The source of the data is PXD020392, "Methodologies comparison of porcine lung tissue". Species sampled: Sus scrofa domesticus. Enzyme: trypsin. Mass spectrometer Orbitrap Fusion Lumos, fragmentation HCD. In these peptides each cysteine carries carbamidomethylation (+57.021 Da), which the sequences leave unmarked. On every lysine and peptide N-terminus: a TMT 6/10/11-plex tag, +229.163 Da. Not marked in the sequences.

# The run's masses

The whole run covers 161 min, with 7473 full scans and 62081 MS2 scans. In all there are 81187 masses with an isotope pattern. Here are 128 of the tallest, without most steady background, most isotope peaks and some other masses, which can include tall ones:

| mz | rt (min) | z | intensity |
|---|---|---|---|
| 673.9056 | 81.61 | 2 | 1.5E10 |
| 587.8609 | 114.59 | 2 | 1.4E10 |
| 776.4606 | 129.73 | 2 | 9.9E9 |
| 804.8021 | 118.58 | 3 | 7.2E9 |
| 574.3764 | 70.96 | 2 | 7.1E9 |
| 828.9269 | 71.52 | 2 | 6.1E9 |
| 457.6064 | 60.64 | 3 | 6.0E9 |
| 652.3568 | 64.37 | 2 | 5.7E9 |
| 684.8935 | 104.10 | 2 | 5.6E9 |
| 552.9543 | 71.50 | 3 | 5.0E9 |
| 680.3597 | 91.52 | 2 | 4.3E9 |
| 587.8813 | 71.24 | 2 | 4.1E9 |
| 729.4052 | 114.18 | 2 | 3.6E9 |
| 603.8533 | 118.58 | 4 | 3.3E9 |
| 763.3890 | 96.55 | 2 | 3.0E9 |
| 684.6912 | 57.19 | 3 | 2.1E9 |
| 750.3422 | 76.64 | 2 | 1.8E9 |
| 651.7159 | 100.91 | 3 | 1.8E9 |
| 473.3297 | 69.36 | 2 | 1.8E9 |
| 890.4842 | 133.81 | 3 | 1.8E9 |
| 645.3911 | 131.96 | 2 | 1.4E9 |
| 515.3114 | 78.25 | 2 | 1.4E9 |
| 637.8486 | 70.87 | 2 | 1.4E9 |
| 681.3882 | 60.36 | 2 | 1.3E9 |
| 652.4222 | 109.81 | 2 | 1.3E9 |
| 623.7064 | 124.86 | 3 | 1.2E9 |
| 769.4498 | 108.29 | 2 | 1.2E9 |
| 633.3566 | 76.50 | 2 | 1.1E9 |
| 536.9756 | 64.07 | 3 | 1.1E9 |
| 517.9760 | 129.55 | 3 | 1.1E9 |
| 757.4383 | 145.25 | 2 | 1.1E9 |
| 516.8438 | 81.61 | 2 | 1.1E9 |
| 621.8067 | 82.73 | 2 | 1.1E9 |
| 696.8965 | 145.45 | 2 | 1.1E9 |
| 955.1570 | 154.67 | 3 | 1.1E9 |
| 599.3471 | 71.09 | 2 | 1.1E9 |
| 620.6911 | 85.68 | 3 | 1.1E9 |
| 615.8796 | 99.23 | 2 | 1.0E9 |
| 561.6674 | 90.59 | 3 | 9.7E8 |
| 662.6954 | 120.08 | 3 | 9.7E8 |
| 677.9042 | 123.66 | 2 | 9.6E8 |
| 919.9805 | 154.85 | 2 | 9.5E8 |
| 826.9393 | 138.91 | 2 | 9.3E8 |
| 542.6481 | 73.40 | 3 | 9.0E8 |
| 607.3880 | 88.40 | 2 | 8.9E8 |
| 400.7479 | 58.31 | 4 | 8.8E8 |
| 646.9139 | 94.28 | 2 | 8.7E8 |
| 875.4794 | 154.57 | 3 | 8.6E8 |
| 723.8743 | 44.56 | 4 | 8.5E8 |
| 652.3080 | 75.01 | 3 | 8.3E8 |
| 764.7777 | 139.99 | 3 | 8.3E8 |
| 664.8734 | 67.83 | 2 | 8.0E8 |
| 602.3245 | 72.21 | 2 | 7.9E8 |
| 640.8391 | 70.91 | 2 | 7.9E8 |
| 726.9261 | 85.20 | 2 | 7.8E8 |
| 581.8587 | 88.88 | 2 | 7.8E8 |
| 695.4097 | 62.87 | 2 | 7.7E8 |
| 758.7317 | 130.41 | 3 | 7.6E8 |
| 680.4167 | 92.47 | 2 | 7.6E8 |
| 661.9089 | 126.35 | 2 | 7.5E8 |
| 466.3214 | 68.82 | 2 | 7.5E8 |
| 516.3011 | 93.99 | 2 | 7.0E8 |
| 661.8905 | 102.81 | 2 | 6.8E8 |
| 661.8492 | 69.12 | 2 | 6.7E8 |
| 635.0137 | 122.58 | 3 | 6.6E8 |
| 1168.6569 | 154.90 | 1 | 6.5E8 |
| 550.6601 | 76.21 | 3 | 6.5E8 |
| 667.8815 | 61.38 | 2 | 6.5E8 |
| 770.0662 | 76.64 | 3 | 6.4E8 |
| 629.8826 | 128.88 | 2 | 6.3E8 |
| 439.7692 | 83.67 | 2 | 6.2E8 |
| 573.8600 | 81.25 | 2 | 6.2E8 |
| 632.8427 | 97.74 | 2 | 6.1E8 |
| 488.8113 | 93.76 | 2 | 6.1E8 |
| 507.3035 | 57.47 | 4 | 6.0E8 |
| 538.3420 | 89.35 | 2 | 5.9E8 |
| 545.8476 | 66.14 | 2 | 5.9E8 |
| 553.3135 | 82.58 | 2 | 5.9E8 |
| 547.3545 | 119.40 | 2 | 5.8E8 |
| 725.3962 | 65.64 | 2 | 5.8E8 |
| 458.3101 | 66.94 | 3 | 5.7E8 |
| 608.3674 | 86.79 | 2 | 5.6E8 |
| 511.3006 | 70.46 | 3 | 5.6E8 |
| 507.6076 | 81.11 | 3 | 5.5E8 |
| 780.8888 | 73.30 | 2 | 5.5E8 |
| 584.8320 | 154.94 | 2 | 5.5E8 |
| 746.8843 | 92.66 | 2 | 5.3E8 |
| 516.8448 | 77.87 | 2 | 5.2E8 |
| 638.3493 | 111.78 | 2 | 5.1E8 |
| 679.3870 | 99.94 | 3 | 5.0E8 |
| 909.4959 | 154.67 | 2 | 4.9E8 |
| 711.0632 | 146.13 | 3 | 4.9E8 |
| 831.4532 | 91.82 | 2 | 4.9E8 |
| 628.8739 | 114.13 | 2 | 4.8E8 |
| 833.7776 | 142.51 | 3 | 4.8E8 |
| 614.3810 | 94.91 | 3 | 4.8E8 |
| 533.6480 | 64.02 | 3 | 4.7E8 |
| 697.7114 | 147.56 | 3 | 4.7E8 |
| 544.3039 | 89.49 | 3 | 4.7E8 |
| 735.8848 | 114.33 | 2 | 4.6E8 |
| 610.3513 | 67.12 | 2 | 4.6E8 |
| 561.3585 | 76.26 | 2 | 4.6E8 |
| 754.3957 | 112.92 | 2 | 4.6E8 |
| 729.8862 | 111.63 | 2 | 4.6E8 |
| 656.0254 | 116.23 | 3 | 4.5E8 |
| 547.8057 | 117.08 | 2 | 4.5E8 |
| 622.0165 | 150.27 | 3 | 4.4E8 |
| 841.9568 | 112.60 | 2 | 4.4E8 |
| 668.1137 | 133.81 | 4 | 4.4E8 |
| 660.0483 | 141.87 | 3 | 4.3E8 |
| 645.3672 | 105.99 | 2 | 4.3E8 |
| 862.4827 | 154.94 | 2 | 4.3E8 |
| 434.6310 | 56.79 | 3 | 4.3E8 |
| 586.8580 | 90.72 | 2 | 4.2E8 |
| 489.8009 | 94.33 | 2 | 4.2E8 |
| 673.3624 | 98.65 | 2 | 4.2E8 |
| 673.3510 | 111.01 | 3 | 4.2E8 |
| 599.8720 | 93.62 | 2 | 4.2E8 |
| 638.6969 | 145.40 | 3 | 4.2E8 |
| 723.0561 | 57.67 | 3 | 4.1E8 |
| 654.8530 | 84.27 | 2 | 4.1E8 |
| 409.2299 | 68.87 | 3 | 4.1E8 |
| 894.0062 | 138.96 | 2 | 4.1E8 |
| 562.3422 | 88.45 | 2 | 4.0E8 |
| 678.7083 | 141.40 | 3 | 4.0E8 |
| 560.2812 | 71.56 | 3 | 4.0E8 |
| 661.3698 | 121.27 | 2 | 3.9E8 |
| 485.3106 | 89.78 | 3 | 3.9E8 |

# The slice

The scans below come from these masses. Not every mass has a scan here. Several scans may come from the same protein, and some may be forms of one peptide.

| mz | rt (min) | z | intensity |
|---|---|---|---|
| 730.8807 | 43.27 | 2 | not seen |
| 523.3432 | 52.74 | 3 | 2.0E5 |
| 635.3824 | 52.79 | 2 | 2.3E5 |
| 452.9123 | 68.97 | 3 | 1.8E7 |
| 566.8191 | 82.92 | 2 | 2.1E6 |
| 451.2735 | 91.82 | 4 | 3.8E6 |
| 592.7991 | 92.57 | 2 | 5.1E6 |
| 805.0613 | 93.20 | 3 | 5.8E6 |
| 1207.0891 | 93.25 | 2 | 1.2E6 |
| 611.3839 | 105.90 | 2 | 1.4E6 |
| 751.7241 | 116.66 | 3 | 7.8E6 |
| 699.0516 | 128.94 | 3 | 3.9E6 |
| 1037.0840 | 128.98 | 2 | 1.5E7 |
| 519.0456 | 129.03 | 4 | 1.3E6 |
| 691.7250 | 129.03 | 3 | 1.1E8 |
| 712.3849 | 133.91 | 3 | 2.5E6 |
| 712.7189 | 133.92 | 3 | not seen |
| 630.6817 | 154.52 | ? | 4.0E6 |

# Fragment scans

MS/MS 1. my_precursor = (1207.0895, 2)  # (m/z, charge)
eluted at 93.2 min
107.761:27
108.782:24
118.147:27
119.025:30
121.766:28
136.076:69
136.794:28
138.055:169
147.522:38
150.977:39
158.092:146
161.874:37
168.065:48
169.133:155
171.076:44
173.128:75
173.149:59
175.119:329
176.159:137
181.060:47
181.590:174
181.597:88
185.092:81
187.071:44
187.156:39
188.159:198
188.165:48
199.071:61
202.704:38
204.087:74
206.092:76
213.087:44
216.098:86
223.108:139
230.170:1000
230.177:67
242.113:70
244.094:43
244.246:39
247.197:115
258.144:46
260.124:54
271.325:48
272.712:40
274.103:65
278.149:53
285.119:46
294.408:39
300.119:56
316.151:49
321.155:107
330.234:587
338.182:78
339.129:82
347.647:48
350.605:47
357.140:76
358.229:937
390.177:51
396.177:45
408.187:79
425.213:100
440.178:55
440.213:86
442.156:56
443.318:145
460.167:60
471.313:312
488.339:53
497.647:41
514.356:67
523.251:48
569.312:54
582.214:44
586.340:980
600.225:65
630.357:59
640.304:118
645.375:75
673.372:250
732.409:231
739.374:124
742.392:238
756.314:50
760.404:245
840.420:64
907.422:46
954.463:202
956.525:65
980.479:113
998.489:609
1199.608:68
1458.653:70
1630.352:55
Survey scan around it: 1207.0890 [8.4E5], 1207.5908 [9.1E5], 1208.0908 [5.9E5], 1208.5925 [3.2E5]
Proposed sequence: QIDSSPVGGETDGTTVSQSYR
Conf.: very high
Protein: Protein transport protein sec16 (SEC16A, A0A8D1UTE2)
What each peak is:
136.08,immonium Y
158.09,y1-17
175.12,y1
185.09,internal SP
187.07,internal GE
216.10,internal SQ
230.17,cleaved tag
242.11,internal GTT-18
244.09,internal GGE
260.12,internal GTT
274.10,internal TDG
316.15,internal IDS
321.16,y2-17
330.23,a1
338.18,y2
358.23,b1
408.19,y3-17
425.21,y3
440.21,internal PVGGE
443.32,a2
471.31,b2
569.31,b3-17
586.34,b3
640.30,y5
645.38,a4
673.37,b4
732.41,a5
739.37,y6
742.39,b5-18
760.40,b5
840.42,y7
956.53,b7
980.48,y9-18
998.49,y9
1199.61,b10

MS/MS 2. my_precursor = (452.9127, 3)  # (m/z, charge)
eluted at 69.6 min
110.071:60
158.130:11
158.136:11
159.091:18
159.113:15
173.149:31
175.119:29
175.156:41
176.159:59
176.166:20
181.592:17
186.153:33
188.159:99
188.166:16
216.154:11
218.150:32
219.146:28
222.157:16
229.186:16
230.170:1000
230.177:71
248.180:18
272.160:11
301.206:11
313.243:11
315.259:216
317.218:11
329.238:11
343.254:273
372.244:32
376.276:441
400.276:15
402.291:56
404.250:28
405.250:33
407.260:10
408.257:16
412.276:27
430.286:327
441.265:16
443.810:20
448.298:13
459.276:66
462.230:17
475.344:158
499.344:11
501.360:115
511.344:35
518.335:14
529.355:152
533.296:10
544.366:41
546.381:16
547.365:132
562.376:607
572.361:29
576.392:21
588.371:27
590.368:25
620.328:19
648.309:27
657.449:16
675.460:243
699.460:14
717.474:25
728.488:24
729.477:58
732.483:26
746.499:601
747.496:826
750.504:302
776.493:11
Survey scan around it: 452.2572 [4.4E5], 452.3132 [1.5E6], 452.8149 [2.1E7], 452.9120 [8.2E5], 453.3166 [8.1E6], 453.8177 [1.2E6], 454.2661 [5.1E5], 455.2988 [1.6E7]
Proposed sequence: AASLHWTGER
Conf.: high
Protein: Succinate dehydrogenase [ubiquinone] cytochrome b small subunit, mitochondrial (SDHD, A5GZW8)
What each peak is:
110.07,immonium H
159.09,immonium W
175.12,y1
230.17,cleaved tag
301.21,b1
372.24,b2
441.27,b3-18
459.28,b3
462.23,y4
544.37,a4
572.36,b4
648.31,y5

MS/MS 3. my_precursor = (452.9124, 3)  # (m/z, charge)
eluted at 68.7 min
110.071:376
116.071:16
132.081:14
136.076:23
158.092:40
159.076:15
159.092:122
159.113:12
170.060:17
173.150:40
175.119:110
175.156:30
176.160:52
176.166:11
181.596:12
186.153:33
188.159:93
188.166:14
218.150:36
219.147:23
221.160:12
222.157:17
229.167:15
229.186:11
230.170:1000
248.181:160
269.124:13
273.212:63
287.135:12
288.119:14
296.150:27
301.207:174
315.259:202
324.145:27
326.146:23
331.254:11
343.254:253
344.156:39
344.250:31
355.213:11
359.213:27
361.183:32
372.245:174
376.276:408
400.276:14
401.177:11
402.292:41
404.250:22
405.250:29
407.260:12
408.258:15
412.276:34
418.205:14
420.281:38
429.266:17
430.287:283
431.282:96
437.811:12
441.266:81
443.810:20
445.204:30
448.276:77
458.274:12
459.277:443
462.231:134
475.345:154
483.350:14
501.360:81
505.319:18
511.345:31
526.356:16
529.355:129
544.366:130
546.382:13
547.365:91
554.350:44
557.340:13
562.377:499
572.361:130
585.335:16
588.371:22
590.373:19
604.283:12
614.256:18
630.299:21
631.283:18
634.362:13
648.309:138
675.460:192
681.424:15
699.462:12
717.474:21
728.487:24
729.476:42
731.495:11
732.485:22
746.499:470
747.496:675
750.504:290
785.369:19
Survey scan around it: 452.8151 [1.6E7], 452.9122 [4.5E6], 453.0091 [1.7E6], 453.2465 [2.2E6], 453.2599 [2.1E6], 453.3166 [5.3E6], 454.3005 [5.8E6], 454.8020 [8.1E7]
Same precursor as scan 2. The peaks in common include scan 2's b1, b2, b3, b4, y1, y4 and y5.
Proposed sequence: AASLHWTGER
Conf.: very high
Protein: Succinate dehydrogenase [ubiquinone] cytochrome b small subunit, mitochondrial (SDHD, A5GZW8)
What each peak is:
110.07,immonium H
158.09,y1-17
159.09,immonium W
175.12,y1
230.17,cleaved tag
273.21,a1
287.14,y2-17
288.12,internal TGE
301.21,b1
344.16,y3-17
344.25,a2
355.21,b5^2+
361.18,y3
372.25,b2
431.28,a3
441.27,b3-18
445.20,y4-17
459.28,b3
462.23,y4
544.37,a4
554.35,b4-18
572.36,b4
630.30,y5-18
631.28,y5-17
648.31,y5
785.37,y6

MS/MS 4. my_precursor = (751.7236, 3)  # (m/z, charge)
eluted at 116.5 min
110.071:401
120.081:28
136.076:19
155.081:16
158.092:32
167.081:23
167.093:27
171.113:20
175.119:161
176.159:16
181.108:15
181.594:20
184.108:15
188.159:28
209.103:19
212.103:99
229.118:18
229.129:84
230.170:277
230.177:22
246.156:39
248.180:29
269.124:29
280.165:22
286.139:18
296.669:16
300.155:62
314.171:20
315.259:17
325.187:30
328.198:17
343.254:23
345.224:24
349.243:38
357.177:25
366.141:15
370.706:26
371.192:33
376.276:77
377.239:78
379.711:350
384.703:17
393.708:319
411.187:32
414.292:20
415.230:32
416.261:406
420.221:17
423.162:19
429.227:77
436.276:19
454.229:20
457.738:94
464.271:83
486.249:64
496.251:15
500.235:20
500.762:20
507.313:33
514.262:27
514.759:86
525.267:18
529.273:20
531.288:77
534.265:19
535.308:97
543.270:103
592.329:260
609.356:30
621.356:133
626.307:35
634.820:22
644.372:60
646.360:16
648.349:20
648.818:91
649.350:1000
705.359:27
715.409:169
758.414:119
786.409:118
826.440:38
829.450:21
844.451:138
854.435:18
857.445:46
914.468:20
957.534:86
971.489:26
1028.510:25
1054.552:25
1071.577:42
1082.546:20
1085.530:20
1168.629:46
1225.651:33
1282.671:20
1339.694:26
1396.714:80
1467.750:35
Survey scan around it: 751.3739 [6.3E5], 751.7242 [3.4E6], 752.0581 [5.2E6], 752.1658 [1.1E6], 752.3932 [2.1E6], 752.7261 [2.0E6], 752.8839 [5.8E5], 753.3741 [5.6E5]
Proposed sequence: FSAGGHAGGGGPNLEALDAVAR
Conf.: very high
Protein: Protein transport protein sec16 (SEC16A, A0A8D1UTE2)
What each peak is:
110.07,immonium H
120.08,immonium F
155.08,internal GP
158.09,y1-17
171.11,internal AV
175.12,y1
181.11,internal HA-28
184.11,internal PN-28
209.10,internal HA
212.10,internal PN
229.12,internal LD
229.13,y2-17
230.17,cleaved tag
246.16,y2
269.12,internal GPN
286.14,internal DAV
300.16,internal ALD
314.17,internal LEA
325.19,internal PNL
328.20,y3-17
345.22,y3
349.24,a1
357.18,internal NLE
371.19,internal ALDA
377.24,b1
384.70,b6-18^2+
393.71,b6^2+
416.26,y4
420.22,b7-18^2+
429.23,b7^2+
436.28,a2
454.23,internal PNLE
457.74,b8^2+
464.27,b2
486.25,b9^2+
507.31,a3
514.26,y5-17
514.76,b10^2+
525.27,internal PNLEA
531.29,y5
534.27,b11-18^2+
535.31,b3
543.27,b11^2+
592.33,b4
621.36,a5
644.37,y6
648.82,b13^2+
649.35,b5
705.36,b14^2+
715.41,y7
758.41,a6
786.41,b6
826.44,y8-18
829.45,a7
844.45,y8
857.45,b7
914.47,b8
957.53,y9
971.49,b9
1028.51,b10
1054.55,y10-17
1071.58,y10
1085.53,b11
1168.63,y11
1225.65,y12
1282.67,y13
1339.69,y14
1396.71,y15
1467.75,y16

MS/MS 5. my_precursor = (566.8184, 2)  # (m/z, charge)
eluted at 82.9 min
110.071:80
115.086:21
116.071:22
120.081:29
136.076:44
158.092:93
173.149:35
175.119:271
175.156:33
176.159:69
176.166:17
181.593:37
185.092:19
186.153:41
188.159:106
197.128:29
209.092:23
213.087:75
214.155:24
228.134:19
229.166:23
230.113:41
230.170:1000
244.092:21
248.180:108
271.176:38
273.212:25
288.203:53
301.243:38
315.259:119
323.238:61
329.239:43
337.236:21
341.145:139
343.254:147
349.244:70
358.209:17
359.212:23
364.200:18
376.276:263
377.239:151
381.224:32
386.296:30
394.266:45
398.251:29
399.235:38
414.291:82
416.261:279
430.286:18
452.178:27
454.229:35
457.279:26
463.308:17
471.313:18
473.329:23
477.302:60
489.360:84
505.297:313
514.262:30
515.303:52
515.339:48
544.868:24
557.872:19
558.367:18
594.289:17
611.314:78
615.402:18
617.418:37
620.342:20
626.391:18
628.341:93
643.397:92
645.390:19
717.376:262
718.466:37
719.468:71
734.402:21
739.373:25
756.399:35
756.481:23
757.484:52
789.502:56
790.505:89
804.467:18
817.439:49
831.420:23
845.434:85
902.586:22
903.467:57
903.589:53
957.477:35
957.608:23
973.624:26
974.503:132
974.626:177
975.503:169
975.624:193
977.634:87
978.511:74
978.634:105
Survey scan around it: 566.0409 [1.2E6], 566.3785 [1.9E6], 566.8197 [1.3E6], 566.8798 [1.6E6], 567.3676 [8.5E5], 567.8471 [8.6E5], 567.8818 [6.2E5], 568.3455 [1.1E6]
Proposed sequence: FQPDQLR
Conf.: high
Protein: Large ribosomal subunit protein mL37 (A0A4X1WCE8)
What each peak is:
120.08,immonium F
158.09,y1-17
175.12,y1
230.17,cleaved tag
271.18,y2-17
288.20,y2
341.15,internal QPD
349.24,a1
377.24,b1
398.25,y3-18
399.24,y3-17
416.26,y3
454.23,internal PDQL
477.30,a2
505.30,b2
514.26,y4-17
611.31,y5-17
628.34,y5
717.38,b4
739.37,y6-17
756.40,y6
817.44,a5
845.43,b5

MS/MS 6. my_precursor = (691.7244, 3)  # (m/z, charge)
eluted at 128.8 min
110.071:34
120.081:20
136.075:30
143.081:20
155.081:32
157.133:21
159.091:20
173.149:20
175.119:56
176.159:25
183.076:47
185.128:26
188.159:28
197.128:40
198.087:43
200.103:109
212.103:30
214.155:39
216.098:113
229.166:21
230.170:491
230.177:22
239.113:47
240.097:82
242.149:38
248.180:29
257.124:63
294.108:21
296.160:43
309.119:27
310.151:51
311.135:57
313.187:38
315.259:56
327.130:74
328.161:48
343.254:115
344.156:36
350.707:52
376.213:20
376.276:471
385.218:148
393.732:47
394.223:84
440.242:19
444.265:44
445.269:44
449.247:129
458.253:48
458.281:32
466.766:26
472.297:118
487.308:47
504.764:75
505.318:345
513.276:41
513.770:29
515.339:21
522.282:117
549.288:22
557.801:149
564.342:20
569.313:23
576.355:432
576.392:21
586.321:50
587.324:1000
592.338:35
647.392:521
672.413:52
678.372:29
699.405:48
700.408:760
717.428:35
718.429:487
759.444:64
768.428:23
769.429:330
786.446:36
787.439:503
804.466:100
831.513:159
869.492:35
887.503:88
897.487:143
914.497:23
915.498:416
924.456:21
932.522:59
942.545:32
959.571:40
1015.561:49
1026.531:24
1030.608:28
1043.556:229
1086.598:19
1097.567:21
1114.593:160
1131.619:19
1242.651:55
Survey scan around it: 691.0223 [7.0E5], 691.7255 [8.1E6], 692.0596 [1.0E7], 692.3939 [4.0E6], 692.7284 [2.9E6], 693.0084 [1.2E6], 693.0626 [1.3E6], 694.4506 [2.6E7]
Proposed sequence: IEDLSQQAQLAAAEK
Conf.: very high
Protein: Nascent polypeptide associated complex subunit alpha (A0A8D2C507)
What each peak is:
143.08,internal AA
157.13,internal LA-28
185.13,internal LA
198.09,internal SQ-18
200.10,internal QA
214.16,internal QL-28
216.10,internal SQ
230.17,cleaved tag
242.15,internal QL
257.12,internal QQ
313.19,internal AQL
315.26,a1
328.16,internal QQA
343.25,b1
344.16,internal SQQ
376.28,y1
472.30,b2
487.31,y2-18
505.32,y2
569.31,b3-18
576.36,y3
587.32,b3
647.39,y4
672.41,a4
678.37,y11-18^2+
700.41,b4
718.43,y5
759.44,a5
769.43,b5-18
787.44,b5
831.51,y6
887.50,a6
897.49,b6-18
915.50,b6
942.55,y7-17
959.57,y7
1015.56,a7
1026.53,b7-17
1030.61,y8
1043.56,b7
1086.60,a8
1097.57,b8-17
1114.59,b8
1242.65,b9

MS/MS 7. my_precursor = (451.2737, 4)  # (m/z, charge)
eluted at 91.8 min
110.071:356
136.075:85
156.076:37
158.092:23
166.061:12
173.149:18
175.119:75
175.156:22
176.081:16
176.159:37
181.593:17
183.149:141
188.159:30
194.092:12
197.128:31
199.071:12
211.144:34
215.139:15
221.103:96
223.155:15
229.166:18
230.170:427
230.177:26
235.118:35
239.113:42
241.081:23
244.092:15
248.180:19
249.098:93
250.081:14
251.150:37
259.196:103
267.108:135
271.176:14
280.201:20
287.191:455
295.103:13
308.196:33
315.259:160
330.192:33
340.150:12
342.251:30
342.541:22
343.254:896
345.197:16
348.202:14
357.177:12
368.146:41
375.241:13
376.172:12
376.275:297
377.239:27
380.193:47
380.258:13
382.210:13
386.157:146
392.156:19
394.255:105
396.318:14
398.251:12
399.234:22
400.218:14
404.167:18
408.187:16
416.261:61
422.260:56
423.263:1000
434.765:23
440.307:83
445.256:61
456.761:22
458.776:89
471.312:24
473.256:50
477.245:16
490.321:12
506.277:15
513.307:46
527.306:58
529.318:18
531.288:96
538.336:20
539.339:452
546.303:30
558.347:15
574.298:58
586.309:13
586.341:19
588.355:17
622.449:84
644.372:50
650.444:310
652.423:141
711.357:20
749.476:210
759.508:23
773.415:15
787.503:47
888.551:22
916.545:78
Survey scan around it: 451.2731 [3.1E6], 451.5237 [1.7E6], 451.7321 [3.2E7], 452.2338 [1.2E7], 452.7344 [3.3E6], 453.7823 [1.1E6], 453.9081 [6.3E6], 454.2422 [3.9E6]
Proposed sequence: LPPLHEHPLYK
Conf.: very high
Protein: Large ribosomal subunit protein mL37 (A0A4X1WCE8)
What each peak is:
110.07,immonium H
136.08,immonium Y
183.15,internal PL-28
211.14,internal PL
223.16,internal LH-28
230.17,cleaved tag
235.12,internal HP
239.11,internal HE-28
249.10,internal HE-18
251.15,internal LH
267.11,internal HE
308.20,internal PPL
315.26,a1
343.25,b1
348.20,internal PLH
375.24,y4^2+
376.28,y1
380.19,internal LHE
386.16,internal HEH-18
394.26,b5^2+
404.17,internal HEH
440.31,b2
445.26,internal PPLH
458.78,b6^2+
477.25,internal PLHE
527.31,b7^2+
539.34,y2
574.30,internal PPLHE
622.45,a4
650.44,b4
652.42,y3
711.36,internal PPLHEH
749.48,y4
759.51,a5
787.50,b5
888.55,a6
916.55,b6

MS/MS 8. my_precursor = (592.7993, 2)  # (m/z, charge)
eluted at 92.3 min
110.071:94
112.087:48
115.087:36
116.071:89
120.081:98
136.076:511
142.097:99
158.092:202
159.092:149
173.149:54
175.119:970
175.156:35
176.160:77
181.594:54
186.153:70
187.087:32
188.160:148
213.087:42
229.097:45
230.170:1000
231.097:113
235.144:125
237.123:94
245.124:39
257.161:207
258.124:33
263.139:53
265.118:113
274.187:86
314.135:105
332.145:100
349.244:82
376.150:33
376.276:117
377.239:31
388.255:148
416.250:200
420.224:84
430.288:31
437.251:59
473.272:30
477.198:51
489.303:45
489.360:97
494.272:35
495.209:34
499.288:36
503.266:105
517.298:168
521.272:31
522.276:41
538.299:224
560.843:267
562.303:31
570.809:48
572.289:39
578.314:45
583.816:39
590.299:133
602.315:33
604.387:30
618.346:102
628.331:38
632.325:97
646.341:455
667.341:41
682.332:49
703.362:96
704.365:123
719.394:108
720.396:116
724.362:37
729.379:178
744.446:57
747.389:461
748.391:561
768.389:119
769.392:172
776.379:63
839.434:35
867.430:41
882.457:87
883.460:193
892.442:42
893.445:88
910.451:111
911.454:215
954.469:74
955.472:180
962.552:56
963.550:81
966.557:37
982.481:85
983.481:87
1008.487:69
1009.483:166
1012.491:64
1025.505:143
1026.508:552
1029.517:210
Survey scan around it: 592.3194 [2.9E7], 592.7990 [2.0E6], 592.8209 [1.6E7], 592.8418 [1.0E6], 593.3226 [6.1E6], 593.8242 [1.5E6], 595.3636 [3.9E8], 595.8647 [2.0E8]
Proposed sequence: SGESWFSR
Conf.: low
Protein: Protein transport protein sec16 (SEC16A, A0A8D1UTE2), if the peptide is right
What each peak is:
112.09,immonium R-17
120.08,immonium F
158.09,y1-17
159.09,immonium W
175.12,y1
230.17,cleaved tag
245.12,y2-17
503.27,b3
562.30,a4
572.29,b4-18
590.30,b4
682.33,y5
776.38,b5
Looks chimeric with: WTETYVR (2+, m/z 592.32): y2 274.19, y3 437.25, b2 517.30, y4 538.30, b3 646.34, y5 667.34, b4 747.39, y6 768.39, b5 910.45

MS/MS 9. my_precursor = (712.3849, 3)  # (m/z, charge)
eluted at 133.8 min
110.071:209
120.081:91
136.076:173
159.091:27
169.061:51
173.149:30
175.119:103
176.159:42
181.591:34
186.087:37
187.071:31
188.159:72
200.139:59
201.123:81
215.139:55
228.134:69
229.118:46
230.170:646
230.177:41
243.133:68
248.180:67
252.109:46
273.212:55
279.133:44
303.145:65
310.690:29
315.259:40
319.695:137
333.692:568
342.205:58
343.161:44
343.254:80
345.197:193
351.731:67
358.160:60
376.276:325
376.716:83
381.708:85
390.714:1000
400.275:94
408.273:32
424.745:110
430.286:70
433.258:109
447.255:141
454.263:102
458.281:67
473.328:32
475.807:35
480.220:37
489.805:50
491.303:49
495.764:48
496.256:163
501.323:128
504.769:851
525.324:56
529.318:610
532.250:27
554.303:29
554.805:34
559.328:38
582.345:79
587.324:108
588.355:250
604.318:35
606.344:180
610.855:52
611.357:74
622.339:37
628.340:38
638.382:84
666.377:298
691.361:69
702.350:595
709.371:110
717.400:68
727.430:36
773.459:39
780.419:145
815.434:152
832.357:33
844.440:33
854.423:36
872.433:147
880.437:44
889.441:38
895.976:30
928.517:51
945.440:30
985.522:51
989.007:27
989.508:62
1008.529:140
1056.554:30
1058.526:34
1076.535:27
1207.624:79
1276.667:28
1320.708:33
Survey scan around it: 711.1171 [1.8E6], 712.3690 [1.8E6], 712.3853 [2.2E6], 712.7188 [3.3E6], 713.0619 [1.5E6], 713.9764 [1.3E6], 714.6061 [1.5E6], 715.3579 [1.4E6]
Proposed sequence: DLEDILGGGEYRPDK
Conf.: very high
Protein: CD99 antigen-like protein 2 (A0A480X9G3)
What each peak is:
136.08,immonium Y
228.13,internal LGG
230.17,cleaved tag
342.21,internal DIL
345.20,b1
358.16,internal LED
376.28,y1
430.29,a2
454.26,y5^2+
458.28,b2
491.30,y2
532.25,internal YRPD
559.33,a3
587.32,b3
588.36,y3
604.32,y9^2+
702.35,b4
717.40,y11^2+
727.43,y4-17
815.43,b5
880.44,b14^2+
895.98,y14^2+
928.52,b6
1207.62,y9
1320.71,y10

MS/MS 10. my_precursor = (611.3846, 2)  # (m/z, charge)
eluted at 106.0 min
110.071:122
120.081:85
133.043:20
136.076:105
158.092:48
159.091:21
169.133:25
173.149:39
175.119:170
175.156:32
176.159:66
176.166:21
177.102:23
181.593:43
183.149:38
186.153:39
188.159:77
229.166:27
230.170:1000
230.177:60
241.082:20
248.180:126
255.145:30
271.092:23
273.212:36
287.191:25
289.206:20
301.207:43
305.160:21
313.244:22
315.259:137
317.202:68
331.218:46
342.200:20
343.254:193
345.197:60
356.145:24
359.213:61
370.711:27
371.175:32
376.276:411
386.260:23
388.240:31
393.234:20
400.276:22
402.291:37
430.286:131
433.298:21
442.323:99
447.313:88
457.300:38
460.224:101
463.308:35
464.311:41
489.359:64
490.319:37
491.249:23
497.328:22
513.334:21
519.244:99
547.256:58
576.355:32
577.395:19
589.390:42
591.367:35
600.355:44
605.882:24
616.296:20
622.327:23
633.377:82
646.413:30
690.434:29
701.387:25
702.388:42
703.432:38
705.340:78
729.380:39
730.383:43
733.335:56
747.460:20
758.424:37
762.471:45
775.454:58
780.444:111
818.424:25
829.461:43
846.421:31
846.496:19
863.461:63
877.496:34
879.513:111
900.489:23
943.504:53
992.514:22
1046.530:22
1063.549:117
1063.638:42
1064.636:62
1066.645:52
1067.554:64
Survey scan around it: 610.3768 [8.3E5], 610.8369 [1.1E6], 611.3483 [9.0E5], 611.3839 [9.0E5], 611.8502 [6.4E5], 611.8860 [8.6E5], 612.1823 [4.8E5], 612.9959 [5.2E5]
Proposed sequence: IVFGEAK
Conf.: very high
Protein: Nascent polypeptide associated complex subunit alpha (A0A8D2C507)
What each peak is:
120.08,immonium F
230.17,cleaved tag
315.26,a1
343.25,b1
376.28,y1
430.29,y2-17
442.32,b2
447.31,y2
576.36,y3
589.39,b3
633.38,y4
646.41,b4
747.46,a5
775.45,b5
780.44,y5
846.50,b6
879.51,y6

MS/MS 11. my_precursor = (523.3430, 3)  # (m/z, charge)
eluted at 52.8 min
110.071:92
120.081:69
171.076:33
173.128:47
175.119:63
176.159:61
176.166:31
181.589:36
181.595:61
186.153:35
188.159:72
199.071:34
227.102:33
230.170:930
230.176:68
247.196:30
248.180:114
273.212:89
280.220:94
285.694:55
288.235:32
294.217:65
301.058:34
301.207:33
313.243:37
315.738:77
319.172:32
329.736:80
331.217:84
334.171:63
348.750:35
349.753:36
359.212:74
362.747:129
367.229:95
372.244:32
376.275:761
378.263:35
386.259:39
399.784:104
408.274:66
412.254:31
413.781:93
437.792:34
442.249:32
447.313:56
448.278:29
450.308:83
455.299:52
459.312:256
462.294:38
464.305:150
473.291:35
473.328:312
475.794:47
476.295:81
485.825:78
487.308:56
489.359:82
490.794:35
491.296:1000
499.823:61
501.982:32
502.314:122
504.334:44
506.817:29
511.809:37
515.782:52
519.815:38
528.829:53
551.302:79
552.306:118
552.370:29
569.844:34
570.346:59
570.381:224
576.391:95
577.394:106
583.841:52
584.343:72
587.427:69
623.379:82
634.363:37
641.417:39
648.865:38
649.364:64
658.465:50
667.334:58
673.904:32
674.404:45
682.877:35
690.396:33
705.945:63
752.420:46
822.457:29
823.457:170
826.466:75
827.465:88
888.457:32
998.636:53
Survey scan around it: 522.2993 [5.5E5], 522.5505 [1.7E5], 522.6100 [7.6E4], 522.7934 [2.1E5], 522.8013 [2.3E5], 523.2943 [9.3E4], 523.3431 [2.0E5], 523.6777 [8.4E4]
Proposed sequence: KAPATAPPK
Conf.: very high
Protein: Nascent polypeptide associated complex subunit alpha (A0A8D2C507)
What each peak is:
230.17,cleaved tag
285.69,y3^2+
294.22,b1^2+
329.74,b2^2+
376.28,y1
378.26,b3^2+
413.78,b4^2+
455.30,b5-18^2+
464.31,b5^2+
473.33,y2
491.30,y8^2+
499.82,b6^2+
552.37,y3-18
570.38,y3
587.43,b1
641.42,y4
658.47,b2
998.64,b6

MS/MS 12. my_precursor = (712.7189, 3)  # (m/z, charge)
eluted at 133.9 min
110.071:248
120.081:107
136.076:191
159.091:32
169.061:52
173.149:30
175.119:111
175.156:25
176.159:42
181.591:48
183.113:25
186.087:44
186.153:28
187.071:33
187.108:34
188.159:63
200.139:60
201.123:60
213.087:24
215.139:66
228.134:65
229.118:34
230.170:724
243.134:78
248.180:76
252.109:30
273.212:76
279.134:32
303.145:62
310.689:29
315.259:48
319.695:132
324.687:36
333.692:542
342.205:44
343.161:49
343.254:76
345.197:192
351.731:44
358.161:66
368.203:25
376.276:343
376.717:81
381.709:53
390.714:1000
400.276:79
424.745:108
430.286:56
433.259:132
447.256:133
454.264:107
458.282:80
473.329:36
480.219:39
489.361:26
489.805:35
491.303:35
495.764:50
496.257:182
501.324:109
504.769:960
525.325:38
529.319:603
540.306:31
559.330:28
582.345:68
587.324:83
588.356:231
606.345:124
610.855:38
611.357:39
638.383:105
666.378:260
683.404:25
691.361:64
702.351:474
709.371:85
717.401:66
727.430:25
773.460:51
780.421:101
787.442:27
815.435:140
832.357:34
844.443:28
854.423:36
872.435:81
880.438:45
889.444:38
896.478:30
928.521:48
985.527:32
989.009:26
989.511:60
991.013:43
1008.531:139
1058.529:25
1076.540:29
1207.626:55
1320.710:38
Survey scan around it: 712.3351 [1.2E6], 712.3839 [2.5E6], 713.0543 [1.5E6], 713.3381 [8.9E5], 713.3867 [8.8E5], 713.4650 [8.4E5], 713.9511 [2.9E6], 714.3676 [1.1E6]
Proposed sequence: DLEDILGGGEYRPDK at M+1
Conf.: very high
Protein: CD99 antigen-like protein 2 (A0A480X9G3)
What each peak is:
136.08,immonium Y
228.13,internal LGG
230.17,cleaved tag
342.21,internal DIL
345.20,b1
358.16,internal LED
376.28,y1
430.29,a2
454.26,y5^2+
458.28,b2
491.30,y2
559.33,a3
587.32,b3
588.36,y3
702.35,b4
717.40,y11^2+
727.43,y4-17
787.44,a5
815.44,b5
880.44,b14^2+
928.52,b6
1207.63,y9
1320.71,y10

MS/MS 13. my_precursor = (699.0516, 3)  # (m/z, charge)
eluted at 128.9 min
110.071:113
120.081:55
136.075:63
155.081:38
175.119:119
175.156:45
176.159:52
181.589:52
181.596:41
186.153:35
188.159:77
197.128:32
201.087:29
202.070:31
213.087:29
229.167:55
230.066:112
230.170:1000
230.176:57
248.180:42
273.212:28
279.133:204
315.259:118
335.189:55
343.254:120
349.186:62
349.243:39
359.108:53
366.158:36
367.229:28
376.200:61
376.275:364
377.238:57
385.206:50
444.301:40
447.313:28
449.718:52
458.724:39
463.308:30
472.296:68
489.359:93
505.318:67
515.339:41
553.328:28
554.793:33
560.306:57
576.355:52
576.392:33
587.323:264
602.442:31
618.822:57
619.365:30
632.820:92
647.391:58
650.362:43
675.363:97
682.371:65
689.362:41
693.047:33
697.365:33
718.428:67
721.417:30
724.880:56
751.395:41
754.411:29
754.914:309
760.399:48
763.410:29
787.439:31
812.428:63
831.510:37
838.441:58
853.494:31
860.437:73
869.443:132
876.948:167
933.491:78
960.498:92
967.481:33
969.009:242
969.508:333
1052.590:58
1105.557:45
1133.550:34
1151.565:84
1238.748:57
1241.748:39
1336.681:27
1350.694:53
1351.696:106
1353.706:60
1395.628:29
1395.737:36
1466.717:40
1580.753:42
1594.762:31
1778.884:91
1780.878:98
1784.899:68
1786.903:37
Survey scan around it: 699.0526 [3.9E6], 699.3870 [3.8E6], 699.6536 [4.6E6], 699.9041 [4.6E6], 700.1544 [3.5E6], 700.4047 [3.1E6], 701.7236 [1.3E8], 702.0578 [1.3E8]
Proposed sequence: no peptide assigned

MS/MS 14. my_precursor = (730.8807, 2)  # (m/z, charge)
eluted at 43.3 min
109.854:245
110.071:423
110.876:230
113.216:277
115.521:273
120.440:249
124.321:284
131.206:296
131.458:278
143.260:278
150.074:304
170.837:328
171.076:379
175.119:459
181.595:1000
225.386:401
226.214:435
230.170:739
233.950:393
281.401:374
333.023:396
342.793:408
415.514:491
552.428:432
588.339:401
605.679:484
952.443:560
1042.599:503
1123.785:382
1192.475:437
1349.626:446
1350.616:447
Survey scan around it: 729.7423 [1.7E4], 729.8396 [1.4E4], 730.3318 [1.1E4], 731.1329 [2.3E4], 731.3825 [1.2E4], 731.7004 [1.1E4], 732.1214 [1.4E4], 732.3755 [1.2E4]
Proposed sequence: not identified

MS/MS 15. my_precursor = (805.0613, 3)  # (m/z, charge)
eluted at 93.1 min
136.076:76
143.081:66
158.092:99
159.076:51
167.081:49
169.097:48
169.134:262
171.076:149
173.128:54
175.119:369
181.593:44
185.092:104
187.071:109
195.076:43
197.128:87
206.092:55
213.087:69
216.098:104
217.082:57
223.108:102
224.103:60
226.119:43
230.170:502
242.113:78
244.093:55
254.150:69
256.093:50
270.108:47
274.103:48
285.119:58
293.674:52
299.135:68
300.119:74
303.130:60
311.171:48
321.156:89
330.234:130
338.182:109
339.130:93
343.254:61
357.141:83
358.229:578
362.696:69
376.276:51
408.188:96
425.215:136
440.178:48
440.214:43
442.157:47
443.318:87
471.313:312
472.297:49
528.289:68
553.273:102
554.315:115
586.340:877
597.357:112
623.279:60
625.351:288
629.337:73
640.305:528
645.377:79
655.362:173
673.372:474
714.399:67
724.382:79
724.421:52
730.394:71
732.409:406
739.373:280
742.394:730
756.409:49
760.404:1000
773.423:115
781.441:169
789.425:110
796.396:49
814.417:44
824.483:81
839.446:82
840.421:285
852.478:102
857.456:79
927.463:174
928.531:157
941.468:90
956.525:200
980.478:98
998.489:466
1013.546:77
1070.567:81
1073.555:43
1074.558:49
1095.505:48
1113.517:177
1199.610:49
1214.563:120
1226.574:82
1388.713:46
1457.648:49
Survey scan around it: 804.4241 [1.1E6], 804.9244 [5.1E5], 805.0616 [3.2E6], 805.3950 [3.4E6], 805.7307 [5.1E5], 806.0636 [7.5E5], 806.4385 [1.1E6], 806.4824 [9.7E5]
Same neutral mass as scan 1, in a different charge state and at about the same time. Shared peaks include scan 1's b10, y1, y2, y3, y5, y6, y7 and y9.
Proposed sequence: QIDSSPVGGETDGTTVSQSYR
Conf.: very high
Protein: Protein transport protein sec16 (SEC16A, A0A8D1UTE2)
What each peak is:
136.08,immonium Y
158.09,y1-17
159.08,internal GT
167.08,internal SP-18
169.13,internal PV-28
175.12,y1
185.09,internal SP
187.07,internal GE
197.13,internal PV
216.10,internal SQ
217.08,internal TD
230.17,cleaved tag
244.09,internal GGE
254.15,internal PVG
256.09,internal TDG-18
274.10,internal TDG
285.12,internal SQS-18
303.13,internal SQS
311.17,internal PVGG
321.16,y2-17
330.23,a1
338.18,y2
358.23,b1
408.19,y3-17
425.22,y3
440.21,internal PVGGE
443.32,a2
471.31,b2
553.27,y4
586.34,b3
623.28,y5-17
640.31,y5
645.38,a4
655.36,b4-18
673.37,b4
732.41,a5
739.37,y6
742.39,b5-18
760.40,b5
839.45,b6-18
840.42,y7
857.46,b6
928.53,a7
941.47,y8
956.53,b7
980.48,y9-18
998.49,y9
1013.55,b8
1070.57,b9
1095.51,y10-18
1113.52,y10
1199.61,b10
1214.56,y11
1457.65,y14

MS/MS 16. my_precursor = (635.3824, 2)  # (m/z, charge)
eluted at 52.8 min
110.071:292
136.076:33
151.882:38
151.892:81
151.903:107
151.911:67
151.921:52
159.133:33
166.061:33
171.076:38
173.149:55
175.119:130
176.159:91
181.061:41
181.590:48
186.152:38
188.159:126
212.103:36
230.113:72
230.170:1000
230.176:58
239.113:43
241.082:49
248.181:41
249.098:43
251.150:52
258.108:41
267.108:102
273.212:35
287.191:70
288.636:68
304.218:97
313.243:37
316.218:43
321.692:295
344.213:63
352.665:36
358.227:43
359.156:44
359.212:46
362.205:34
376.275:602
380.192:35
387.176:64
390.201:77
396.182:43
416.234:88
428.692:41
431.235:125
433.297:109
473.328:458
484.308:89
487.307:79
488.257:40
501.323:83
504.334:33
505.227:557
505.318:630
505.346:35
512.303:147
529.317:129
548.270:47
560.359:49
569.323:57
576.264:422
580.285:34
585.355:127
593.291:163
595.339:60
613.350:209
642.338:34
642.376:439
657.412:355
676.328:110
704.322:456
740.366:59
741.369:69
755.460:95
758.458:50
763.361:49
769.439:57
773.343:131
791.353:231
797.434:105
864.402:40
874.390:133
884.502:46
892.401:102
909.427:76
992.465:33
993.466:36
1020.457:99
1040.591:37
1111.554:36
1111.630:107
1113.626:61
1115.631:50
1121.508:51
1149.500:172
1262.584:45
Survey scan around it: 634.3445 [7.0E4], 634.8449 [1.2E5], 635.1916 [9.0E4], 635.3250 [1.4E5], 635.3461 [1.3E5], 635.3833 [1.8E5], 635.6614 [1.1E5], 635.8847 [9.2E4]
Proposed sequence: GGPATPSPK
Conf.: very high
Protein: Nascent polypeptide associated complex subunit alpha (A0A8D2C507)
What each peak is:
230.17,cleaved tag
287.19,b1
316.22,a2
344.21,b2
376.28,y1
473.33,y2
484.31,a4
512.30,b4
560.36,y3
585.36,a5
595.34,b5-18
613.35,b5
657.41,y4
758.46,y5
769.44,a7
797.43,b7

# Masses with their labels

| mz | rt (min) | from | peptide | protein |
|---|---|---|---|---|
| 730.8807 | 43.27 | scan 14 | unknown | - |
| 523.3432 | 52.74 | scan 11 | KAPATAPPK | Nascent polypeptide associated complex subunit alpha (A0A8D2C507) |
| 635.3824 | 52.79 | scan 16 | GGPATPSPK | Nascent polypeptide associated complex subunit alpha (A0A8D2C507) |
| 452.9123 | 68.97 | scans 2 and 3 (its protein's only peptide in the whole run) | AASLHWTGER | SDHD (rests on one peptide) |
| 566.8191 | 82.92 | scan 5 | FQPDQLR | Large ribosomal subunit protein mL37 (A0A4X1WCE8) |
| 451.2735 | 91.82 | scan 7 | LPPLHEHPLYK | Large ribosomal subunit protein mL37 (A0A4X1WCE8) |
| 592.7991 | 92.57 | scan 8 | SGESWFSR (uncertain) | SEC16A, if the peptide is right |
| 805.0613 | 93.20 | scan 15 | QIDSSPVGGETDGTTVSQSYR | SEC16A |
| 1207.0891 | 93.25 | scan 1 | QIDSSPVGGETDGTTVSQSYR | SEC16A |
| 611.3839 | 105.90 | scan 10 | IVFGEAK | Nascent polypeptide associated complex subunit alpha (A0A8D2C507) |
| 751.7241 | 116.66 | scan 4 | FSAGGHAGGGGPNLEALDAVAR | SEC16A |
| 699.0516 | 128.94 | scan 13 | unknown | - |
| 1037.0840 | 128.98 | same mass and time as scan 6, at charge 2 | IEDLSQQAQLAAAEK | Nascent polypeptide associated complex subunit alpha (A0A8D2C507) |
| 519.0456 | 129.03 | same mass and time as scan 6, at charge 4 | IEDLSQQAQLAAAEK | Nascent polypeptide associated complex subunit alpha (A0A8D2C507) |
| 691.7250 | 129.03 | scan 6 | IEDLSQQAQLAAAEK | Nascent polypeptide associated complex subunit alpha (A0A8D2C507) |
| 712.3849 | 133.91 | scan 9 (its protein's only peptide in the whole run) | DLEDILGGGEYRPDK | CD99 antigen-like protein 2 (A0A480X9G3) (rests on one peptide) |
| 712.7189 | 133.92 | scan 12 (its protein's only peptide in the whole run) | DLEDILGGGEYRPDK at M+1 | CD99 antigen-like protein 2 (A0A480X9G3) (rests on one peptide) |
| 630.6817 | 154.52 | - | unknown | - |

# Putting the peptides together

- Scans 1, 4 and 15: 2 peptides of Protein transport protein sec16 (SEC16A, A0A8D1UTE2). These scans cover residues 526-547 and 598-618 of its 2343 residues. Scan 8 may belong here too.
- Scans 5 and 7: 2 peptides of Large ribosomal subunit protein mL37 (A0A4X1WCE8). These scans cover residues 90-100 and 304-310 of its 423 residues.
- Scans 6, 10, 11 and 16: 4 peptides of Nascent polypeptide associated complex subunit alpha (A0A8D2C507). These scans cover residues 1002-1010, 1075-1083 and 1859-1880 of its 1953 residues.